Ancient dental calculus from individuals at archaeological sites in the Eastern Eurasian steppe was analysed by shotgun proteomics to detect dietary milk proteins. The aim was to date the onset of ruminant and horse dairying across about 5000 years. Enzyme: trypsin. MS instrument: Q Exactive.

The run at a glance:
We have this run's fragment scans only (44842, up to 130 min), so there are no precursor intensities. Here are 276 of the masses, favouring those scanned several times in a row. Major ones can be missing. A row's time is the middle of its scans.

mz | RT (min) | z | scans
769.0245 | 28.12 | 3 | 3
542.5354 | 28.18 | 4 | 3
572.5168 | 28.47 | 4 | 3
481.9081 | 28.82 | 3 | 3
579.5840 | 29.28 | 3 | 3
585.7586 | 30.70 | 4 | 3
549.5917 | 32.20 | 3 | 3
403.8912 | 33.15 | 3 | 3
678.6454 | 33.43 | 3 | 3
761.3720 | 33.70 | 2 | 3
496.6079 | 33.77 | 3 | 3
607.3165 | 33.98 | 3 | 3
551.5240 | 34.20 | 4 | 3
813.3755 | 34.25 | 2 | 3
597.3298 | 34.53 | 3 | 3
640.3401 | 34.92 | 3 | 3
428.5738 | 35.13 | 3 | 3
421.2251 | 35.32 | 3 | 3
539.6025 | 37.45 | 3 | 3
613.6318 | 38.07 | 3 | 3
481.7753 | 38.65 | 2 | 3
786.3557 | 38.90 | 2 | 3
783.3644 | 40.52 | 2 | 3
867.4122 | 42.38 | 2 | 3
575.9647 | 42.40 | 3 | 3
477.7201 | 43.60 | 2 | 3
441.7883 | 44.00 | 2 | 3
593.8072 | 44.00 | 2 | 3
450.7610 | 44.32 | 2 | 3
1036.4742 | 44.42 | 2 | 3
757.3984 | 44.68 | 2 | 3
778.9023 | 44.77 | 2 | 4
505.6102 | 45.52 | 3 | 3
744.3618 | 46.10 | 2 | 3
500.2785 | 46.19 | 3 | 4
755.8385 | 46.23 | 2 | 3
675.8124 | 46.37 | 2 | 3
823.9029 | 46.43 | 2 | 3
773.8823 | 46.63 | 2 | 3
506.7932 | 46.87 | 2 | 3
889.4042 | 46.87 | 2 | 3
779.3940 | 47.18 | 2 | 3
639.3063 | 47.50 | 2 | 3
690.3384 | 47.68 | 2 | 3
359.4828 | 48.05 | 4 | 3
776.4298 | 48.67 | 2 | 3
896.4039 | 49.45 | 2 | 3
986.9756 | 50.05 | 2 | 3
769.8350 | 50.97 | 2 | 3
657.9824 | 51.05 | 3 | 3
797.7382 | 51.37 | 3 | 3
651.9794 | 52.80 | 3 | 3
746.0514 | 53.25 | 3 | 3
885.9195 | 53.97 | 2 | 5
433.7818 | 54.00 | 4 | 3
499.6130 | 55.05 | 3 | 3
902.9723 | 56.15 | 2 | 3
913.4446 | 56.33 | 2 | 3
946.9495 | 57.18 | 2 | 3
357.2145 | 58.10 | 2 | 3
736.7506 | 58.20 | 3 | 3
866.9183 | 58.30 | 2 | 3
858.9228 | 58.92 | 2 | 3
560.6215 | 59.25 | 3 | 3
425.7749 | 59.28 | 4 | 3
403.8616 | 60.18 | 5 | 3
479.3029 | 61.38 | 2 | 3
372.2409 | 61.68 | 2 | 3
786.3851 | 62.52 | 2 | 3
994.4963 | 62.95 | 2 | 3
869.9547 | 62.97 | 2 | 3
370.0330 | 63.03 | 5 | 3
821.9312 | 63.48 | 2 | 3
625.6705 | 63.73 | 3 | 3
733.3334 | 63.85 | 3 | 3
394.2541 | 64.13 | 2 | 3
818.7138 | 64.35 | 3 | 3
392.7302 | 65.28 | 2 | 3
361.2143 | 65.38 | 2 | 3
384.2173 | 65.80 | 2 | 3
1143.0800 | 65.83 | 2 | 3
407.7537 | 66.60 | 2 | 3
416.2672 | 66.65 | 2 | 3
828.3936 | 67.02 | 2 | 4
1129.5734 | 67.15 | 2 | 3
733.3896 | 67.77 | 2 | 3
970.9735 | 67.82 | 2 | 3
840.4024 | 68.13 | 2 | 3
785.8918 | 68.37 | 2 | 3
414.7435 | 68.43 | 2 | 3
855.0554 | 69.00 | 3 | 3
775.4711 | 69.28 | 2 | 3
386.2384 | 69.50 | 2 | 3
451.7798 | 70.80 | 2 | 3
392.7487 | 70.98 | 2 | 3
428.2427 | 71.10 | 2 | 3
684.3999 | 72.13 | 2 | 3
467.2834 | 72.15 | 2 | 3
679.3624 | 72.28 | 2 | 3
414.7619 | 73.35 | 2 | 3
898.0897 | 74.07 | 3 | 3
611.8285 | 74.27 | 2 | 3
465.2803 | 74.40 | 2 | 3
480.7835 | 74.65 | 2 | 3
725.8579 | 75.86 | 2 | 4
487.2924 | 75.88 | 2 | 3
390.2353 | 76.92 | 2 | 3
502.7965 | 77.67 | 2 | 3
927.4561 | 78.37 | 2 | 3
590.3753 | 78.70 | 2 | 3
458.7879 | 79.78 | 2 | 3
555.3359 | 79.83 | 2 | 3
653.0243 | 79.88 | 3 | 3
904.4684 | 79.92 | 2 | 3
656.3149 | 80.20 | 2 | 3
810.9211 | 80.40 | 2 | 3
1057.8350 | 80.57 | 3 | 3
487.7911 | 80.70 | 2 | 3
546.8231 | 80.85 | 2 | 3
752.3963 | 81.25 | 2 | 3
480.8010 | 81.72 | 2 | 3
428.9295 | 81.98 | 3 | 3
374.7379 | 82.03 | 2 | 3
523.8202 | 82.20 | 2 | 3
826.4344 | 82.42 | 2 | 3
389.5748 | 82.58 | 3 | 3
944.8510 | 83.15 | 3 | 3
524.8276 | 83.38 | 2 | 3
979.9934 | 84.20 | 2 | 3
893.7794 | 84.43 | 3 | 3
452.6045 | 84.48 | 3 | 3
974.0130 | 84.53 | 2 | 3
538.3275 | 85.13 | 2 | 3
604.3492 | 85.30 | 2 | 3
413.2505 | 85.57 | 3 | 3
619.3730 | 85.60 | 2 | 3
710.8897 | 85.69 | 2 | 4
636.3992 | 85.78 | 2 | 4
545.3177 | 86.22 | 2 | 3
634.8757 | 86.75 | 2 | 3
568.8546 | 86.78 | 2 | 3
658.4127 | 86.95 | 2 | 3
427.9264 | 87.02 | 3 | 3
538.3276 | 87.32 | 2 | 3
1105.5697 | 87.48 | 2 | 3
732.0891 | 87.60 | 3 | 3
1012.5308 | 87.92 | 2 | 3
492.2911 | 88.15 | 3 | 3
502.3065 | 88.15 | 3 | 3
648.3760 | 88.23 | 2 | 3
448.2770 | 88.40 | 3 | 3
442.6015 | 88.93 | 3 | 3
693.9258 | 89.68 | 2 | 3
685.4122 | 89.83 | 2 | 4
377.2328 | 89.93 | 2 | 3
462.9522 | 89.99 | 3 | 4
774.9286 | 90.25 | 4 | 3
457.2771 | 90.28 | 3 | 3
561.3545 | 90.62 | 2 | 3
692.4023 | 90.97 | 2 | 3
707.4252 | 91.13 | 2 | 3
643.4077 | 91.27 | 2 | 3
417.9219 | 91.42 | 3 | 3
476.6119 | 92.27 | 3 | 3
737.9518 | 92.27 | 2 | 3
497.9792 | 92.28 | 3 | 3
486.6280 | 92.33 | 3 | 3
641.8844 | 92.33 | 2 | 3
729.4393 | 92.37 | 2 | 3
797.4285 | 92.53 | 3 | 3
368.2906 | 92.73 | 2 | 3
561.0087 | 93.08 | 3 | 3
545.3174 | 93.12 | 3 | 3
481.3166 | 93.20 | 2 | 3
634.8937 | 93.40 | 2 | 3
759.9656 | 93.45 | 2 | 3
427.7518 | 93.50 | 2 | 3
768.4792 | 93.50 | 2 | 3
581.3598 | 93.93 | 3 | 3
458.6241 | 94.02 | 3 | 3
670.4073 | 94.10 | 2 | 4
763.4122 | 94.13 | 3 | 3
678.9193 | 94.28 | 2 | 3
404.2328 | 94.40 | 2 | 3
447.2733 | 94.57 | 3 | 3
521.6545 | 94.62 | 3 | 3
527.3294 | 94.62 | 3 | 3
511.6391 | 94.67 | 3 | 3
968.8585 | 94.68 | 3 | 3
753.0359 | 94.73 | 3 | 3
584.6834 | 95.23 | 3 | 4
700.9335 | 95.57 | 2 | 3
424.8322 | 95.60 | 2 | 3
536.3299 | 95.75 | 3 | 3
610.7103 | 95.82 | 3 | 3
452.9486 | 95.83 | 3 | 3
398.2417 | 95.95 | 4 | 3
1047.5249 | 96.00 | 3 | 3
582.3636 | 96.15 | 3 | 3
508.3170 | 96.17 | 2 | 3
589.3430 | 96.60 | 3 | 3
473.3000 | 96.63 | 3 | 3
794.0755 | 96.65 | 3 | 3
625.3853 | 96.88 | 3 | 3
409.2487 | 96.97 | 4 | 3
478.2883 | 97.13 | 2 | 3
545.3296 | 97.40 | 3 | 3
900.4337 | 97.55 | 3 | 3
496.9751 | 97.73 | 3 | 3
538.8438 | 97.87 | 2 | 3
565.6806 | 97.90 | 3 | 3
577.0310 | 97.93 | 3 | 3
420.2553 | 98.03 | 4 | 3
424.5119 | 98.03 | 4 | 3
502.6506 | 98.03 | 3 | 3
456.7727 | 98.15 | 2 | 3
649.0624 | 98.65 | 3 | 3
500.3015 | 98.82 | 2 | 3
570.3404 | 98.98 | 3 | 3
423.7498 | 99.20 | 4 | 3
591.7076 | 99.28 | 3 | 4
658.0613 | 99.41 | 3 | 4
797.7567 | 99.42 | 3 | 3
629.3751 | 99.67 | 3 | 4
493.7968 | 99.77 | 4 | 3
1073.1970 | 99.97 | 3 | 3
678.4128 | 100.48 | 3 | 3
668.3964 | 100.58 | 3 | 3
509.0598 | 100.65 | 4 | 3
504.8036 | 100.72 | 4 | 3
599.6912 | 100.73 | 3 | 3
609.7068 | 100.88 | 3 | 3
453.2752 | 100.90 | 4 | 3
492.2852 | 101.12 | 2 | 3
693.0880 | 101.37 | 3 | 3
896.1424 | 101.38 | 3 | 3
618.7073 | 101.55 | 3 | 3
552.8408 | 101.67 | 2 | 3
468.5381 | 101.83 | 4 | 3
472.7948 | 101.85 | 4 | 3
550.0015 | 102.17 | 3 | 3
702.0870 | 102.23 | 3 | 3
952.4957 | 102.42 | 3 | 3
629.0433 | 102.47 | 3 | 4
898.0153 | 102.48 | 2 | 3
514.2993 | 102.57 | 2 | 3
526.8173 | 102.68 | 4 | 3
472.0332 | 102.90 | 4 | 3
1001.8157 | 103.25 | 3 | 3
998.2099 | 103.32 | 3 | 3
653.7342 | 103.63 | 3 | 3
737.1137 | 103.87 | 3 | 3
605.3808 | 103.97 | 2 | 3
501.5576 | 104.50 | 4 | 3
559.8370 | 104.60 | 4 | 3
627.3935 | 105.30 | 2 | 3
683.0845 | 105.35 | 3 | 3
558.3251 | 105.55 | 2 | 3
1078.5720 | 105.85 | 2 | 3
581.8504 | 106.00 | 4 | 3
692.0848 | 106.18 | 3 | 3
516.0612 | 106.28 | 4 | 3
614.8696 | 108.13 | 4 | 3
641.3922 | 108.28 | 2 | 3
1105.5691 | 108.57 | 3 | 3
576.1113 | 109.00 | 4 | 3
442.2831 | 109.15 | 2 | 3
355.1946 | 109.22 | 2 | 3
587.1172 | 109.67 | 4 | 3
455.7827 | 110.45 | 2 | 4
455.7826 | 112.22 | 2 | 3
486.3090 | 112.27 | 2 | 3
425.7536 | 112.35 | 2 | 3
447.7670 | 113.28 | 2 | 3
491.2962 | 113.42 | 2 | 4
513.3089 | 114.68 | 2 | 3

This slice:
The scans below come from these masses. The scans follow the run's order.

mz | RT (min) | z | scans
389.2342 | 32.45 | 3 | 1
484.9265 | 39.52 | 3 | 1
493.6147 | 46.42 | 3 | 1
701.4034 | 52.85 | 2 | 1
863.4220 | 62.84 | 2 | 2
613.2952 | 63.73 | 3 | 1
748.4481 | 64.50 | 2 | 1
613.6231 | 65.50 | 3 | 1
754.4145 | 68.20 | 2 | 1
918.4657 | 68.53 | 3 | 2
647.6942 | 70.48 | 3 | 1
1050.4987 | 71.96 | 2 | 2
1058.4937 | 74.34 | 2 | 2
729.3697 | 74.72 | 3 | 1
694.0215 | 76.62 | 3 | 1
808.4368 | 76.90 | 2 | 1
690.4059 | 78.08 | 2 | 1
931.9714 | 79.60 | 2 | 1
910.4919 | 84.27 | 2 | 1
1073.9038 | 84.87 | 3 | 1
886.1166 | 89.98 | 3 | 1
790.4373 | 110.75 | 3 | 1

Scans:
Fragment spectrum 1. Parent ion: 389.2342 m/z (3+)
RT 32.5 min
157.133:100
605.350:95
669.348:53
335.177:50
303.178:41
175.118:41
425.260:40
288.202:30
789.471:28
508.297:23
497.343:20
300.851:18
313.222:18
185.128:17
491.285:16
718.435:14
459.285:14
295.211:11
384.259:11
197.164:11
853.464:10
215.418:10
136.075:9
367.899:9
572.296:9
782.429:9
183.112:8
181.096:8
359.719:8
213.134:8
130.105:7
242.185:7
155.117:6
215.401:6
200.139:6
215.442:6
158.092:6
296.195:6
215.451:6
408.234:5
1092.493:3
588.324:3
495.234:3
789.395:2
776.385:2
Ions assigned:
a2+: 157.133
y5-CH4SO+: 605.350
y5+: 669.348
y5++: 335.177
y5-CH4SO++: 303.178
y1+: 175.118
y3+: 425.260
y2+: 288.202
y7-CH4SO+: 789.471
y4-CH4SO+: 508.297
b5+: 497.343
b3+: 313.222
b2+: 185.128
y8++: 491.285
y6-CH4SO+: 718.435
y8-CH4SO++: 459.285
b3-H2O+: 295.211
b4+: 384.259
y7+: 853.464
p-CH4SO+++: 367.899
y4+: 572.296
y6+: 782.429
y3++: 213.134
int LK: 242.185
int KA: 200.139
y1-NH3+: 158.092
b3-NH3+: 296.195
y3-NH3+: 408.234
int LPM(ox)H: 495.234
Proposed peptide: ALKALPM(ox)HIR
Certainty: confident

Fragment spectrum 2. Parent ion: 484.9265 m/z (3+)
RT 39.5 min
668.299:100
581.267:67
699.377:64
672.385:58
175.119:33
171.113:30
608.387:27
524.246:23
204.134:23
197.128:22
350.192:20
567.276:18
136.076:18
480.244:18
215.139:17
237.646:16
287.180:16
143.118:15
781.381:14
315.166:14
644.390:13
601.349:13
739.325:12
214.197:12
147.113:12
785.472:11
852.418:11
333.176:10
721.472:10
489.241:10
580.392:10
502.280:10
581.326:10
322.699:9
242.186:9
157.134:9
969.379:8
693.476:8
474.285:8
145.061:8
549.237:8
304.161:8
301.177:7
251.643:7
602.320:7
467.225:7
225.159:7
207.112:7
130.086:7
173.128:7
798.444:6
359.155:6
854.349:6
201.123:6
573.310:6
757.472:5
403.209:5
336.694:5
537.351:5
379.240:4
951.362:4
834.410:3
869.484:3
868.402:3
Ions assigned:
y6+: 668.299
y5+: 581.267
b6+: 672.385
y1+: 175.119
int VA: 171.113
b6-CH4SO+: 608.387
y4+: 524.246
immonium Y: 136.076
int VA-CO: 143.118
y7+: 781.381
int LSGG: 315.166
a6+: 644.390
b5+: 601.349
b7+: 785.472
y8+: 852.418
b7-CH4SO+: 721.472
b4+: 502.280
a4+: 474.285
int SG: 145.061
y2+: 304.161
b5++: 301.177
b4++: 251.643
y3+: 467.225
int LS-CO: 173.128
int LS: 201.123
a7+: 757.472
b3+: 403.209
b6++: 336.694
b5-CH4SO+: 537.351
y8-H2O+: 834.410
Proposed peptide: VM(ox)RVVALSGGYER
Certainty: confident

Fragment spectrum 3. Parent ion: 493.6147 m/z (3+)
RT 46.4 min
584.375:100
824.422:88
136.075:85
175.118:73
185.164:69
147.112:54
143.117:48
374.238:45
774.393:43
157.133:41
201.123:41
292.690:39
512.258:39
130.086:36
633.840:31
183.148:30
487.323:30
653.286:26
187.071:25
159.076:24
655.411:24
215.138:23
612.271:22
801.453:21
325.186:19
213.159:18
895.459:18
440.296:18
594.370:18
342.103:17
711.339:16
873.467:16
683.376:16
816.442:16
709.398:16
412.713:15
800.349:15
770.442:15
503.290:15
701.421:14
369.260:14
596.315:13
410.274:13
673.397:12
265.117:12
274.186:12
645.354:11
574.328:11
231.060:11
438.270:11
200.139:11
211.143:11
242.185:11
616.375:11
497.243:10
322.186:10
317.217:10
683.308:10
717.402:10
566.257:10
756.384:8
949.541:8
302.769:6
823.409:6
Ions assigned:
y6+: 584.375
b8+: 824.422
a2+: 185.164
y1+: 147.112
y4+: 374.238
y6++: 292.690
y1-NH3+: 130.086
y13++: 633.840
int PI-CO: 183.148
y5+: 487.323
int DA: 187.071
int DA-CO: 159.076
y7+: 655.411
int PIGG: 325.186
b2+: 213.159
b9+: 895.459
b4+: 440.296
b6+: 594.370
y14++: 683.376
b7+: 709.398
b8++: 412.713
y8+: 770.442
b3+: 369.260
int N(deam)D: 231.060
int PIGGL: 438.270
int PI: 211.143
y2-H2O+: 242.185
y3+: 317.217
Proposed peptide: LVRAPGN(deam)DAPIGGLK
Certainty: confident

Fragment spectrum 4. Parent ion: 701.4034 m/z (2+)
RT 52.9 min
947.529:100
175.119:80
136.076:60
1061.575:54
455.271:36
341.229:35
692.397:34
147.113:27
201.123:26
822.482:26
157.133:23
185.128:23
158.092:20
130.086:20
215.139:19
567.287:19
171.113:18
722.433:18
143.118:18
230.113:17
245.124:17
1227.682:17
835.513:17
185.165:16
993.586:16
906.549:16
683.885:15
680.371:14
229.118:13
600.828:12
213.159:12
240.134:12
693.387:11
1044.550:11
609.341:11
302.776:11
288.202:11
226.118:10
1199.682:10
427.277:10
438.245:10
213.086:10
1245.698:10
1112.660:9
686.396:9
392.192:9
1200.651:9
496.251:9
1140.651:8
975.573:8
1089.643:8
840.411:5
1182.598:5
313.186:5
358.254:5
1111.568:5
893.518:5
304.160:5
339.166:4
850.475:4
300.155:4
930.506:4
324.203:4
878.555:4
Ions assigned:
y9+: 947.529
y1+: 175.119
y10+: 1061.575
b4+: 455.271
b3+: 341.229
p-H2O++: 692.397
a2+: 157.133
b2+: 185.128
y1-NH3+: 158.092
y5+: 567.287
int GL: 171.113
b7+: 722.433
int GL-CO: 143.118
y2-NH3+: 245.124
b12+: 1227.682
b8+: 835.513
b10+: 993.586
b9+: 906.549
y6+: 680.371
y11-NH3++: 600.828
y10-NH3+: 1044.550
b6+: 609.341
a12+: 1199.682
a4+: 427.277
b4-NH3+: 438.245
a11+: 1112.660
y3-NH3+: 392.192
y11-NH3+: 1200.651
y4+: 496.251
b11+: 1140.651
b10-H2O+: 975.573
y8+: 850.475
y9-NH3+: 930.506
b3-NH3+: 324.203
a9+: 878.555
Proposed peptide: LARNPGLIASFSR
Certainty: confident

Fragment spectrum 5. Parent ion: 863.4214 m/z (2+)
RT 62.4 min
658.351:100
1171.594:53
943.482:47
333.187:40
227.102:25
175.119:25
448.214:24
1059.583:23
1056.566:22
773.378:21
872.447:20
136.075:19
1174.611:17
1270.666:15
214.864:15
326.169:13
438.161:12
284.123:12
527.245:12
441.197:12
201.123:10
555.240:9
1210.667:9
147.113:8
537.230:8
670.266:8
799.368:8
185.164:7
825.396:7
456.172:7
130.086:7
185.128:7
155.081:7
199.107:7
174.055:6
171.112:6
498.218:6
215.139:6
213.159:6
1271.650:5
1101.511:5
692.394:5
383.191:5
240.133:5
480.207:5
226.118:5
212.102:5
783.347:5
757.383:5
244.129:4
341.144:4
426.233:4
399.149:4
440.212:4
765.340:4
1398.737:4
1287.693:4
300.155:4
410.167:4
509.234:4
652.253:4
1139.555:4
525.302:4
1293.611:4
Ions assigned:
y9+: 1171.594
y8+: 1056.566
b5-H2O+: 438.161
int PGE: 284.123
a6+: 527.245
b6+: 555.240
y1+: 147.113
b6-H2O+: 537.230
b7+: 670.266
b5+: 456.172
y1-NH3+: 130.086
b2+: 155.081
int PGEDV: 498.218
b3+: 212.102
b8+: 783.347
b4+: 341.144
int PGED: 399.149
b8-H2O+: 765.340
b7-H2O+: 652.253
Proposed peptide: GPGEDVDLFDMKQFK
Certainty: probable

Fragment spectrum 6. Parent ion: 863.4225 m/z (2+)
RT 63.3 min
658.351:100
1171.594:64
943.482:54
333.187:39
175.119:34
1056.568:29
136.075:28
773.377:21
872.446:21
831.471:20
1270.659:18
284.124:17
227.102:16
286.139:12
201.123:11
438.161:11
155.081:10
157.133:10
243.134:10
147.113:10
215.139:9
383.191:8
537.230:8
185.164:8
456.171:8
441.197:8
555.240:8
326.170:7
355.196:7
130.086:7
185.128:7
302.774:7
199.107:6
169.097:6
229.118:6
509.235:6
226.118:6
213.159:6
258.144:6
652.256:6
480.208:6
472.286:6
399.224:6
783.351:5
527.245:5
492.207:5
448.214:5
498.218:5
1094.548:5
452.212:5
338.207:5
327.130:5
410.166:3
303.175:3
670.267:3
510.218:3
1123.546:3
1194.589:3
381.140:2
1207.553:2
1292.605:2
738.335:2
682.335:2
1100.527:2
Same precursor as scan 5. The peaks in common include that scan's b2+, b5+, b6+, b7+, b8+ and y1+.
Ions assigned:
y10+: 1270.659
int PGE: 284.124
b5-H2O+: 438.161
b2+: 155.081
y1+: 147.113
b6-H2O+: 537.230
b5+: 456.171
b6+: 555.240
y1-NH3+: 130.086
b7-H2O+: 652.256
b8+: 783.351
a6+: 527.245
int PGEDV: 498.218
b7+: 670.267
Proposed peptide: GPGEDVDLFDMKQFK
Certainty: probable

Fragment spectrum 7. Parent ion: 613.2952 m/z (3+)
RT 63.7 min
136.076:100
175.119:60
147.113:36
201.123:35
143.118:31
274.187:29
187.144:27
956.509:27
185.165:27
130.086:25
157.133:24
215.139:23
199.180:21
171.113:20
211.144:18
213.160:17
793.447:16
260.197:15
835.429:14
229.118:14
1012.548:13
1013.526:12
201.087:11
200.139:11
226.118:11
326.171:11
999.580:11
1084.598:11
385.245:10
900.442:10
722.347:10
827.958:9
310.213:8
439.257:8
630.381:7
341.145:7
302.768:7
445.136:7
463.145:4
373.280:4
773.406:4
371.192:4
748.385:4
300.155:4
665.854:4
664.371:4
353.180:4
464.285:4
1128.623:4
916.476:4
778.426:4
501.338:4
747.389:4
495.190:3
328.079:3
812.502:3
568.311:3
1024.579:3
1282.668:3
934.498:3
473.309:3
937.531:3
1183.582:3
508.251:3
Ions assigned:
immonium Y: 136.076
y1+: 147.113
y3++: 187.144
y7+: 956.509
y1-NH3+: 130.086
y6+: 793.447
y2+: 260.197
y8+: 1084.598
y5+: 630.381
y3+: 373.280
int EQL: 371.192
y10++: 665.854
int EQL-H2O: 353.180
y4+: 501.338
y11++: 747.389
b3-NH3+: 328.079
Proposed peptide: DNDYM(ox)VKYYEQLIK
Certainty: confident

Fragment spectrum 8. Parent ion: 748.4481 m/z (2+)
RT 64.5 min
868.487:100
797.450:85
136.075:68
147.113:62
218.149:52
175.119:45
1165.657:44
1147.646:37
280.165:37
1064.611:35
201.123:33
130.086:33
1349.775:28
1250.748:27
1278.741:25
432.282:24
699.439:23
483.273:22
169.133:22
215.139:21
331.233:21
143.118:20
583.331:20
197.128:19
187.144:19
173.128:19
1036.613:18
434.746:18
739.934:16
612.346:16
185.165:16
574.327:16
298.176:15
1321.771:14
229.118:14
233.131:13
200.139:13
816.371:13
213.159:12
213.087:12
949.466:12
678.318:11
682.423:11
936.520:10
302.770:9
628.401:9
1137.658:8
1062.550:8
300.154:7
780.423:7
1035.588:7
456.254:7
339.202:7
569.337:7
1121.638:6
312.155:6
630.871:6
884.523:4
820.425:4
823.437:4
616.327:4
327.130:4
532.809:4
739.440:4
Ions assigned:
b8+: 868.487
b7+: 797.450
y1+: 147.113
y2+: 218.149
b11+: 1165.657
b11-H2O+: 1147.646
int PVT-H2O: 280.165
b10+: 1064.611
y2-NH3+: 201.123
y1-NH3+: 130.086
b13+: 1349.775
a12+: 1250.748
b12+: 1278.741
y4+: 432.282
y7+: 699.439
b9++: 483.273
int PV-CO: 169.133
int TL: 215.139
y3+: 331.233
b11++: 583.331
int PV: 197.128
int TL-CO: 187.144
a10+: 1036.613
b8++: 434.746
p-NH3++: 739.934
b11-H2O++: 574.327
int PVT: 298.176
y13-H2O+: 1321.771
int ID: 229.118
y2-H2O+: 200.139
b6+: 682.423
y6+: 628.401
a11+: 1137.658
int LGE: 300.154
b7-NH3+: 780.423
b4+: 456.254
b5+: 569.337
b12-H2O++: 630.871
b10++: 532.809
p-H2O++: 739.440
Proposed peptide: RLGELIDAPVTLAK
Certainty: confident

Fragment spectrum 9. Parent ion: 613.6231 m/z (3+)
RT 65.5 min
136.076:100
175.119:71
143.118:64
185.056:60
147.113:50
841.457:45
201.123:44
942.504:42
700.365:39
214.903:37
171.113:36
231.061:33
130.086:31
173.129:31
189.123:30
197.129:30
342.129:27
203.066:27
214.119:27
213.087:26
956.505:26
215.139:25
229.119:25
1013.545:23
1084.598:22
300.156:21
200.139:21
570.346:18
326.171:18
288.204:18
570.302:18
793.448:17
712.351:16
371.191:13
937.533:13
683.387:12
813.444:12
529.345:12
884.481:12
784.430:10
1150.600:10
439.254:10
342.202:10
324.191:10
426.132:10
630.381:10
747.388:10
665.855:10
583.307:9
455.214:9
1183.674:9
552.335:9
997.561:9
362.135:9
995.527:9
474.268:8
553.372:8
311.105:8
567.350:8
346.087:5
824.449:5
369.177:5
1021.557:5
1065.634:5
Compared with scan 7, this peptide measures about 0.98 Da heavier. Shared peaks include scan 7's y1+, y5+, y6+, y7+, y8+, y10++ and y11++.
Ions assigned:
immonium Y: 136.076
y1+: 147.113
b2+: 231.061
y1-NH3+: 130.086
a2+: 203.066
y7+: 956.505
y8+: 1084.598
y6+: 793.448
int EQL: 371.191
int DYM(ox): 426.132
y5+: 630.381
y11++: 747.388
y10++: 665.855
y9+: 1183.674
b3+: 346.087
Proposed peptide: DN(deam)DYM(ox)VKYYEQLIK
Certainty: confident

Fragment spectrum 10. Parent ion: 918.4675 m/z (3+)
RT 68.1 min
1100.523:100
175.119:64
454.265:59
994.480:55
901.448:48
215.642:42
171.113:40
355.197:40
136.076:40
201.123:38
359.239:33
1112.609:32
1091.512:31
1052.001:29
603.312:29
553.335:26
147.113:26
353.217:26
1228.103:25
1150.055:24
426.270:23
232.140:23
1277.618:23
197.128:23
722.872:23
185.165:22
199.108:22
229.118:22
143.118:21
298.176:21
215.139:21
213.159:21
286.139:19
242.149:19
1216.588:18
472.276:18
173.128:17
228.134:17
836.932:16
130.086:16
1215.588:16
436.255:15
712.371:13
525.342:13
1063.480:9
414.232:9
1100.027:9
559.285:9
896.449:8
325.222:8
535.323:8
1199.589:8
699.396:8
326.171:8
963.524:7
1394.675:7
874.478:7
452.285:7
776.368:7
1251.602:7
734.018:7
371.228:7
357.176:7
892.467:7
Ions assigned:
y20++ iso1: 1100.523
y1+: 175.119
b5+: 454.265
y18++: 994.480
y16++: 901.448
a2+: 171.113
b4+: 355.197
y3+: 359.239
y20-NH3++: 1091.512
y5+: 603.312
b6+: 553.335
int PVGV: 353.217
a5+: 426.270
y13++: 722.872
b2+: 199.108
b3+: 298.176
int GLA: 242.149
y15++: 836.932
b5-H2O+: 436.255
a6+: 525.342
y20++: 1100.027
b6-H2O+: 535.323
int PVGVV: 452.285
Proposed peptide: TPVGVVPNADELN(deam)REGLAISDEDLAR as its M+2 isotope
Certainty: probable

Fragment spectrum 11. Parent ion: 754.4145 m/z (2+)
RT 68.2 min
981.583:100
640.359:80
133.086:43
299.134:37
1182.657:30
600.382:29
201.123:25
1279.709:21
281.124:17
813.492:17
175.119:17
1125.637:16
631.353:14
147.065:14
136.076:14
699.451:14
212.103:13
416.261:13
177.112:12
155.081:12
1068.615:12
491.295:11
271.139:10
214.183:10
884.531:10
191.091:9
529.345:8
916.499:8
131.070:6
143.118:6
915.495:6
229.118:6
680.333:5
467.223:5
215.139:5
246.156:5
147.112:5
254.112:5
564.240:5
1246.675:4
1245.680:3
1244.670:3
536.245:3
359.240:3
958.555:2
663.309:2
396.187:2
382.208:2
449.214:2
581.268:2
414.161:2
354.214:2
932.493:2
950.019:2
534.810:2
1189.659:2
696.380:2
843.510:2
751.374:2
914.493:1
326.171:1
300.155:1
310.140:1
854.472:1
Ions assigned: none
Proposed peptide: not identified

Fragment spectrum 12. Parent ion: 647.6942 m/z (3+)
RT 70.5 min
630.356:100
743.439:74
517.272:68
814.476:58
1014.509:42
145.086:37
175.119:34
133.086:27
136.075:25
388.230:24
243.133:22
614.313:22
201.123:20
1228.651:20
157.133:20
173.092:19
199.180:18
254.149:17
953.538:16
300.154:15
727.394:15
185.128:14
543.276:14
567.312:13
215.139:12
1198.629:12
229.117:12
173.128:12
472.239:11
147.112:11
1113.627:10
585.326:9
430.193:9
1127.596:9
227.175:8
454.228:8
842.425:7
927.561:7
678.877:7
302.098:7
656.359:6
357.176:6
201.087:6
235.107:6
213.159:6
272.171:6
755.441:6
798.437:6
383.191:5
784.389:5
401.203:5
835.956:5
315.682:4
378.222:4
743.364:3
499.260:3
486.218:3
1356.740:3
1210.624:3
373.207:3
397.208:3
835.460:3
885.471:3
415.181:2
Ions assigned:
y5+: 630.356
y6+: 743.439
y4+: 517.272
y7+: 814.476
b10+: 1014.509
y1+: 175.119
y3+: 388.230
int EI: 243.133
int TV: 201.123
y11+: 1228.651
int AL-CO: 157.133
b2+: 173.092
int LL-CO: 199.180
b3-H2O+: 254.149
int VEA: 300.154
int AL: 185.128
b6-H2O+: 567.312
int EI-CO: 215.139
b12+: 1198.629
int VE: 229.117
int TV-CO: 173.128
b5+: 472.239
y10+: 1113.627
b6+: 585.326
int KDGE: 430.193
b11+: 1127.596
int LL: 227.175
b5-H2O+: 454.228
y8+: 927.561
y12++: 678.877
int DGE: 302.098
b13++: 656.359
int LEN: 357.176
int EA: 201.087
b4-H2O+: 383.191
b4+: 401.203
y15++ iso1: 835.956
y5++: 315.682
y4-H2O+: 499.260
y12+: 1356.740
a4+: 373.207
y15++: 835.460
b9+: 885.471
int DGEI: 415.181
Proposed peptide: ATVEALKDGEIALLENVR
Certainty: confident

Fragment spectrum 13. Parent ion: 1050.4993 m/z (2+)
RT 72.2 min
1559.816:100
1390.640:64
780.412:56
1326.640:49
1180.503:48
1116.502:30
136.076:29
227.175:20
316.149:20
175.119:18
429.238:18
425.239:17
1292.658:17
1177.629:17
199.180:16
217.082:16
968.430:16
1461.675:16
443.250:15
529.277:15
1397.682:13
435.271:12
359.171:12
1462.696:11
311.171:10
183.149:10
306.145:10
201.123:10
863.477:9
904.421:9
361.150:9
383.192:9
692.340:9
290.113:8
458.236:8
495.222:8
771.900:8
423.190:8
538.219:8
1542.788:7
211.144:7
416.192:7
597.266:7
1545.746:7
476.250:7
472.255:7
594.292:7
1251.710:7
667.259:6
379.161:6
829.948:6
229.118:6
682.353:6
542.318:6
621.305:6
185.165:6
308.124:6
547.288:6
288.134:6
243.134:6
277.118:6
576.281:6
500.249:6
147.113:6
Ions assigned:
y12+: 1390.640
y12-CH4SO+: 1326.640
y10+: 1180.503
y10-CH4SO+: 1116.502
immonium Y: 136.076
y8+: 968.430
y13+: 1461.675
y13-CH4SO+: 1397.682
int SAF: 306.145
y8-CH4SO+: 904.421
b7-H2O+: 692.340
int GYS-H2O: 290.113
y3+: 423.190
y4+: 538.219
y5+: 667.259
int GYSA: 379.161
b6-H2O+: 621.305
int GYS: 308.124
int SAF-H2O: 288.134
y1+: 147.113
Proposed peptide: LGYSAFAPLPDSTLEDM(ox)EK
Certainty: probable

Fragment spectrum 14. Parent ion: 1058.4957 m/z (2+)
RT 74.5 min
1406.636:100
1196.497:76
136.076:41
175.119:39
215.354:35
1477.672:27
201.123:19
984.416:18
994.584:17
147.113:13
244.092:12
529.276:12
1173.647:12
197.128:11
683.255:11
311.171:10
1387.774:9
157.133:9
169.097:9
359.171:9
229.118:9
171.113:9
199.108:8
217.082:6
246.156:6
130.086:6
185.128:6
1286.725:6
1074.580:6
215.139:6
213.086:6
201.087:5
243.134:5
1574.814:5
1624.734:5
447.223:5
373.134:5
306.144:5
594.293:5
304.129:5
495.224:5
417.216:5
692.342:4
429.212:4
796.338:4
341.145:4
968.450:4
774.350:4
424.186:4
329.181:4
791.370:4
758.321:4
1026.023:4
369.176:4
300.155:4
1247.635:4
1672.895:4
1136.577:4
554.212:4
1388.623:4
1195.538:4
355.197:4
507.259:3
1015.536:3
Compared with scan 13, the neutral mass is about 15.99 Da heavier. Recurring here: that scan's y1+. Moved by the same mass: scan 13's y4+ to 554.212, y5+ to 683.255, y8+ to 984.416, y10+ to 1196.497, y12+ to 1406.636.
Ions assigned:
y12+: 1406.636
y10+: 1196.497
immonium Y: 136.076
y13+: 1477.672
y8+: 984.416
y1+: 147.113
int TL-H2O: 197.128
y5+: 683.255
int AP: 169.097
b2+: 171.113
y1-NH3+: 130.086
int TL: 215.139
int PD: 213.086
int LE: 243.134
y14+: 1624.734
int SAF: 306.144
b7-H2O+: 692.342
y6+: 796.338
y4+: 554.212
y12-H2O+: 1388.623
Proposed peptide: LGYSAFAPLPDSTLEDM(diox)EK
Certainty: probable

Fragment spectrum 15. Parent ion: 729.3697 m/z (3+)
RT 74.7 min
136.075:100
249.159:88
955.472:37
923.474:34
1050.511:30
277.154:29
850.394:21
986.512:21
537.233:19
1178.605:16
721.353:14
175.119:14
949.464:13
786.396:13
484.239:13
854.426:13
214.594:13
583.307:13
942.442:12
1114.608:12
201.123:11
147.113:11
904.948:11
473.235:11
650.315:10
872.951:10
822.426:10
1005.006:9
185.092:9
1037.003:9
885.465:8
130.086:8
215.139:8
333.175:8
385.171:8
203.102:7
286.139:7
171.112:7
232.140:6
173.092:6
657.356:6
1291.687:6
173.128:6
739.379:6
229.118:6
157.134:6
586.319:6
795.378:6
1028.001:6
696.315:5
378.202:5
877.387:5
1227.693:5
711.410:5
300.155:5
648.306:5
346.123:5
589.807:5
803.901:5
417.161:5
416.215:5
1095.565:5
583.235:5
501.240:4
Ions assigned:
immonium Y: 136.075
a2+: 249.159
y18++: 955.472
y18-CH4SO++: 923.474
y10+: 1050.511
b2+: 277.154
y8+: 850.394
y10-CH4SO+: 986.512
y5+: 537.233
y11+: 1178.605
y7+: 721.353
y9+: 949.464
y8-CH4SO+: 786.396
y16++: 854.426
y11-CH4SO+: 1114.608
int TV: 201.123
y1+: 147.113
y17++: 904.948
y5-CH4SO+: 473.235
y6+: 650.315
y17-CH4SO++: 872.951
y16-CH4SO++: 822.426
y19-CH4SO++: 1005.006
int TT-H2O: 185.092
y19++: 1037.003
y9-CH4SO+: 885.465
y1-NH3+: 130.086
y3+: 333.175
int TT: 203.102
int LG: 171.112
y7-CH4SO+: 657.356
y12+: 1291.687
int TV-CO: 173.128
y14++: 739.379
int VE: 229.118
y6-CH4SO+: 586.319
y19-H2O++: 1028.001
b3+: 378.202
b8-H2O+: 877.387
y12-CH4SO+: 1227.693
int DAL: 300.155
int TED: 346.123
y11++: 589.807
y15++: 803.901
int TEDA: 417.161
y4-CH4SO+: 416.215
Proposed peptide: LYTTTEDALKTVEALGM(ox)GEK
Certainty: confident

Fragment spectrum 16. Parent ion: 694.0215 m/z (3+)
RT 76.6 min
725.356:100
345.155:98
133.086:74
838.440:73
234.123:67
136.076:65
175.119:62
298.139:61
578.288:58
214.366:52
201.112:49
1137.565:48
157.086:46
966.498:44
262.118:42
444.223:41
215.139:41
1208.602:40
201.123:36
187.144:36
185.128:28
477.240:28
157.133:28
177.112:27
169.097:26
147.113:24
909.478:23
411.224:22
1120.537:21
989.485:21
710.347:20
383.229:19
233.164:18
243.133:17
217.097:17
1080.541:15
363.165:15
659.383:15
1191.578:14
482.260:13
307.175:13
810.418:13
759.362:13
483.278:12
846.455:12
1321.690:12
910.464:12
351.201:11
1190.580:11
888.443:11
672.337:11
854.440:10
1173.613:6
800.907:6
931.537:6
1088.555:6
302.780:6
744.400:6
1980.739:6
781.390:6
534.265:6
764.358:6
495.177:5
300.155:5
Ions assigned: none
Proposed peptide: unidentified

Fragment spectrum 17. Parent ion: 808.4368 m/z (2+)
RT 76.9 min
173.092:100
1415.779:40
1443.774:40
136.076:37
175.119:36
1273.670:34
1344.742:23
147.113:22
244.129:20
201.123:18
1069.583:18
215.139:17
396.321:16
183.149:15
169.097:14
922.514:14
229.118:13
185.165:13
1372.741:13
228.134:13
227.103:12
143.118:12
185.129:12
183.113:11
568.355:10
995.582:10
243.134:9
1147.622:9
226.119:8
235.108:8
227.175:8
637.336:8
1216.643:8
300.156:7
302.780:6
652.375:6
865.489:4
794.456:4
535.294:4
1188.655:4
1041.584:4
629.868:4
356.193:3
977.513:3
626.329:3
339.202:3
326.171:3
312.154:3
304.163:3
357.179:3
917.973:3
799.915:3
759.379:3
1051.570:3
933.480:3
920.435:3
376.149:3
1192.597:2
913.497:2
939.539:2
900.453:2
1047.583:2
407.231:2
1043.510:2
Ions assigned:
y2+: 173.092
a14+: 1415.779
b14+: 1443.774
b12+: 1273.670
a13+: 1344.742
y3+: 244.129
b10+: 1069.583
b9+: 922.514
b13+: 1372.741
int GVA: 228.134
b5+: 568.355
y3-H2O+: 226.119
b12++: 637.336
b11+: 1216.643
b8+: 865.489
b7+: 794.456
b10++: 535.294
a11+: 1188.655
a10+: 1041.584
int FGV: 304.163
p-NH3++: 799.915
b10-H2O+: 1051.570
Proposed peptide: LRAINPEAGFFGVAPG
Certainty: confident

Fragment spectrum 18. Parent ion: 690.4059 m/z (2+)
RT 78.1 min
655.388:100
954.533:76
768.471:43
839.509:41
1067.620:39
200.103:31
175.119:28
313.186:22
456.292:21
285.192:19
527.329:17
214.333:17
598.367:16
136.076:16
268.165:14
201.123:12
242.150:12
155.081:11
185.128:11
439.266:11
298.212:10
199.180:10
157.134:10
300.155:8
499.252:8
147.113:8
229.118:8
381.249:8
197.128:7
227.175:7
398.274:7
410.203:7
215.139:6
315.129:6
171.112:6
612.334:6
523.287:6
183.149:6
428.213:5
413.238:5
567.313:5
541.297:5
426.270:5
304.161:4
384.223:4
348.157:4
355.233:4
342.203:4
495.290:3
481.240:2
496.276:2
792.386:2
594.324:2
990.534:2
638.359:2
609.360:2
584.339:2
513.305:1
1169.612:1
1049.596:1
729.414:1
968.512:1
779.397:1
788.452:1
Ions assigned:
y8+: 954.533
y6+: 768.471
y9+: 1067.620
b4+: 313.186
a4+: 285.192
immonium Y: 136.076
b3+: 242.150
int LAL: 298.212
int ALD: 300.155
a5+: 398.274
b7+: 612.334
b6-H2O+: 523.287
int LALD: 413.238
b6+: 541.297
b5+: 426.270
b7-H2O+: 594.324
a7+: 584.339
a6+: 513.305
y9-H2O+: 1049.596
Proposed peptide: GALALDAVKYFVL
Certainty: probable

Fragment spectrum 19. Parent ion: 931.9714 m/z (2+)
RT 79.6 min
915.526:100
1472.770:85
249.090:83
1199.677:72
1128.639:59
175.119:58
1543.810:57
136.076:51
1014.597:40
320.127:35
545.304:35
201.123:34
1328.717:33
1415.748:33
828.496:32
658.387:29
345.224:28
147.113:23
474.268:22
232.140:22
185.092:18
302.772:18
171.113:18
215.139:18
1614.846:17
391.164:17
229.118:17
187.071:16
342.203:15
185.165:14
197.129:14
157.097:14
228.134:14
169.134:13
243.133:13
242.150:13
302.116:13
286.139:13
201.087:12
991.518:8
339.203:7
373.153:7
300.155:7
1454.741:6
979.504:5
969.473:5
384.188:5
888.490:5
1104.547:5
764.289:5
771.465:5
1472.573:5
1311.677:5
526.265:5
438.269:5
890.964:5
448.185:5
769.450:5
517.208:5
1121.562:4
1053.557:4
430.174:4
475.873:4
Ions assigned:
y9+: 915.526
y15+: 1472.770
b2+: 249.090
y12+: 1199.677
y11+: 1128.639
y1+: 175.119
y16+: 1543.810
y10+: 1014.597
b3+: 320.127
int LS: 201.123
y13+: 1328.717
y14+: 1415.748
y3+: 345.224
y4+: 474.268
y2+: 232.140
b2-CH4SO+: 185.092
int VA: 171.113
int EL-CO: 215.139
y17+: 1614.846
b4+: 391.164
int VAG: 228.134
int EL: 243.133
int AGL: 242.150
b3-H2O+: 302.116
int EA: 201.087
b4-H2O+: 373.153
int ELG: 300.155
b5-CH4SO+: 384.188
b5+: 448.185
y7-H2O+: 769.450
b6-H2O+: 517.208
b5-H2O+: 430.174
Proposed peptide: M(ox)TAAGSEANVAGLLSELGR
Certainty: confident

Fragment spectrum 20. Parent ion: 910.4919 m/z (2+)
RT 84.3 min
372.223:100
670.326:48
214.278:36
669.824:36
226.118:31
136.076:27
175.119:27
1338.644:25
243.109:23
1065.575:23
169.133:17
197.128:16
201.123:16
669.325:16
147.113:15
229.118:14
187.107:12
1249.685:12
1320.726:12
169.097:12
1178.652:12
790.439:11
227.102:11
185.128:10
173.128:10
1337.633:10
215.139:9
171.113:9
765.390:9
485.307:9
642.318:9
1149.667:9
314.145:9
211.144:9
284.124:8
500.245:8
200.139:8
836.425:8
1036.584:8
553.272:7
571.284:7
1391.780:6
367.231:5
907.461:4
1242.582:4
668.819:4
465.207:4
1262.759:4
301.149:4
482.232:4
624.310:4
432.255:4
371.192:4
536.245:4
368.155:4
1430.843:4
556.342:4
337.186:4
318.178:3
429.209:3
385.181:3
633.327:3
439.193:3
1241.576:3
Ions assigned:
y3+: 372.223
y9+: 1065.575
y1+: 147.113
b2+: 187.107
y11+: 1249.685
y12+: 1320.726
b2-H2O+: 169.097
y10+: 1178.652
y7+: 790.439
y4+: 485.307
b7+: 642.318
int NQA: 314.145
b3-NH3+: 284.124
b5+: 500.245
b6-H2O+: 553.272
b6+: 571.284
y13+: 1391.780
b3+: 301.149
b5-H2O+: 482.232
b7-H2O+: 624.310
y5+: 556.342
b4+: 429.209
int NQAA: 385.181
Proposed peptide: SVNQAAAIFQSFAIPQK
Certainty: confident

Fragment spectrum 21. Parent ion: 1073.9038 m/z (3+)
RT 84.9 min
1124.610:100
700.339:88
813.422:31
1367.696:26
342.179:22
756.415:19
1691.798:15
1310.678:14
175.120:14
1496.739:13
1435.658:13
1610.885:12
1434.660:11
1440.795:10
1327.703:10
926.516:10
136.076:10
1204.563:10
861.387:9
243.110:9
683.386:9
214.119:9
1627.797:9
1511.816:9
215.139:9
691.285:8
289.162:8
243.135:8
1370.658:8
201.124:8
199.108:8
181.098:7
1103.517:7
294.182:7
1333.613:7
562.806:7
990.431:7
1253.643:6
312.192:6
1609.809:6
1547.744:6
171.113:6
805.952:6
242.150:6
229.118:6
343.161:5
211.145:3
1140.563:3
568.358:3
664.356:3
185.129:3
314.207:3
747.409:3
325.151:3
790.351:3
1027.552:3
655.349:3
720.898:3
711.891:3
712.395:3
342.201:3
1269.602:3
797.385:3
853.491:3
Ions assigned:
y11+: 1124.610
y7+: 700.339
y8+: 813.422
y14+: 1367.696
b16++: 756.415
y13+: 1310.678
y1+: 175.120
y15+: 1496.739
b17+: 1610.885
b15+: 1440.795
b14+: 1327.703
y9+: 926.516
b7+: 683.386
b16+: 1511.816
int TI: 215.139
y3+: 289.162
int LE: 243.135
int ID-CO: 201.124
int PT: 199.108
int PT-H2O: 181.098
int PTI-H2O: 294.182
y11++: 562.806
y12+: 1253.643
int PTI: 312.192
y16+: 1609.809
int AV: 171.113
b17++: 805.952
int ID: 229.118
int IP: 211.145
b6+: 568.358
b14++: 664.356
int AI: 185.129
b16-H2O++: 747.409
y10+: 1027.552
b14-H2O++: 655.349
b15++: 720.898
b15-H2O++: 711.891
b15-NH3++: 712.395
b7++: 342.201
b9+: 853.491
Proposed peptide: ARAVGIDLGTTNSAIAVLEGGEPTIIPNAEGGR
Certainty: confident

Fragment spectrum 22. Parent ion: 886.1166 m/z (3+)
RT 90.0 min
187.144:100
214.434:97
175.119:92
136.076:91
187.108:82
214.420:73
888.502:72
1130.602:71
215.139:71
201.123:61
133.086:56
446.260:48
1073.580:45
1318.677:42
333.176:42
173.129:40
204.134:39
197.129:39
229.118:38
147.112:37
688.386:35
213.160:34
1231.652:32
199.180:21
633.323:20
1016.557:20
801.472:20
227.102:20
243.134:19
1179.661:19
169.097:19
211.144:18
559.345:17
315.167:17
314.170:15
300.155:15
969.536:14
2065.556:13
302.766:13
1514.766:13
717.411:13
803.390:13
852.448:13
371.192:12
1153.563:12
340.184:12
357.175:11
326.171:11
Ions assigned:
a2+: 187.144
y2-NH3+: 187.108
y8+: 888.502
y12+: 1130.602
b2+: 215.139
int IS: 201.123
y4+: 446.260
y11+: 1073.580
y14+: 1318.677
y3+: 333.176
int IS-CO: 173.129
y2+: 204.134
b2-H2O+: 197.129
y1+: 147.112
y6+: 688.386
y13+: 1231.652
y10+: 1016.557
y7+: 801.472
int LE: 243.134
y5+: 559.345
y3-H2O+: 315.167
int LEG: 300.155
Proposed peptide: TLGFDESTFSHISTGGGASLELLEGK as its M+3 isotope
Certainty: probable

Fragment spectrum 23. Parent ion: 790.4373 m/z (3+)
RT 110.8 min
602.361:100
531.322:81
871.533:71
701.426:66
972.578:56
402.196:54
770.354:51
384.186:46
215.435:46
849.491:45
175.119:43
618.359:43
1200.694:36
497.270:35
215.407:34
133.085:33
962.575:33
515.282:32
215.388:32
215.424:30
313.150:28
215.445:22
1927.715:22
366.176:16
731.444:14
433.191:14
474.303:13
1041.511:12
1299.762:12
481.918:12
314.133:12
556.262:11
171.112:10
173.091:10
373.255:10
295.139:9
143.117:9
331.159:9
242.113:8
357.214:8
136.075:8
Ions assigned:
y6+: 602.361
y5+: 531.322
y9+: 871.533
y7+: 701.426
y10+: 972.578
b5+: 402.196
b5-H2O+: 384.186
y1+: 175.119
y12+: 1200.694
b6-H2O+: 497.270
b6+: 515.282
b4-H2O+: 313.150
y4+: 474.303
y13+: 1299.762
int PES: 314.133
int PESIE: 556.262
int GL: 171.112
int AT: 173.091
y3+: 373.255
int GL-CO: 143.117
b4+: 331.159
int ATAI: 357.214
Proposed peptide: ASATAIPESIEVDITGLVAGTVVR
Certainty: confident

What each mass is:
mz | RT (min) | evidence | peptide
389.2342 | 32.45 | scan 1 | ALKALPM(ox)HIR
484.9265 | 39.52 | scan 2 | VM(ox)RVVALSGGYER
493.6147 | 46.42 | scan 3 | LVRAPGN(deam)DAPIGGLK
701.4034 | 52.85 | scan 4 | LARNPGLIASFSR
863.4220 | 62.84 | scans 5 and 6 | GPGEDVDLFDMKQFK
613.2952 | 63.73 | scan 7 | DNDYM(ox)VKYYEQLIK
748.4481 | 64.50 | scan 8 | RLGELIDAPVTLAK
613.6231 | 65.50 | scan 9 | DN(deam)DYM(ox)VKYYEQLIK
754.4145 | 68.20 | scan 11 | unlabelled
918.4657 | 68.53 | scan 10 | TPVGVVPNADELN(deam)REGLAISDEDLAR as its M+2 isotope
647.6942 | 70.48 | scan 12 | ATVEALKDGEIALLENVR
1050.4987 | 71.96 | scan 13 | LGYSAFAPLPDSTLEDM(ox)EK
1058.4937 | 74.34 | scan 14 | LGYSAFAPLPDSTLEDM(diox)EK
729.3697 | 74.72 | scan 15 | LYTTTEDALKTVEALGM(ox)GEK
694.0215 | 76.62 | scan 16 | unlabelled
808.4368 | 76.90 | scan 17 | LRAINPEAGFFGVAPG
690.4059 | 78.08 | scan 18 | GALALDAVKYFVL
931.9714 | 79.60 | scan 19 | M(ox)TAAGSEANVAGLLSELGR
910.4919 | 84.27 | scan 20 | SVNQAAAIFQSFAIPQK
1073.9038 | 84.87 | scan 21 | ARAVGIDLGTTNSAIAVLEGGEPTIIPNAEGGR
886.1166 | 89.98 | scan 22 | TLGFDESTFSHISTGGGASLELLEGK as its M+3 isotope
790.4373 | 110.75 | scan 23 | ASATAIPESIEVDITGLVAGTVVR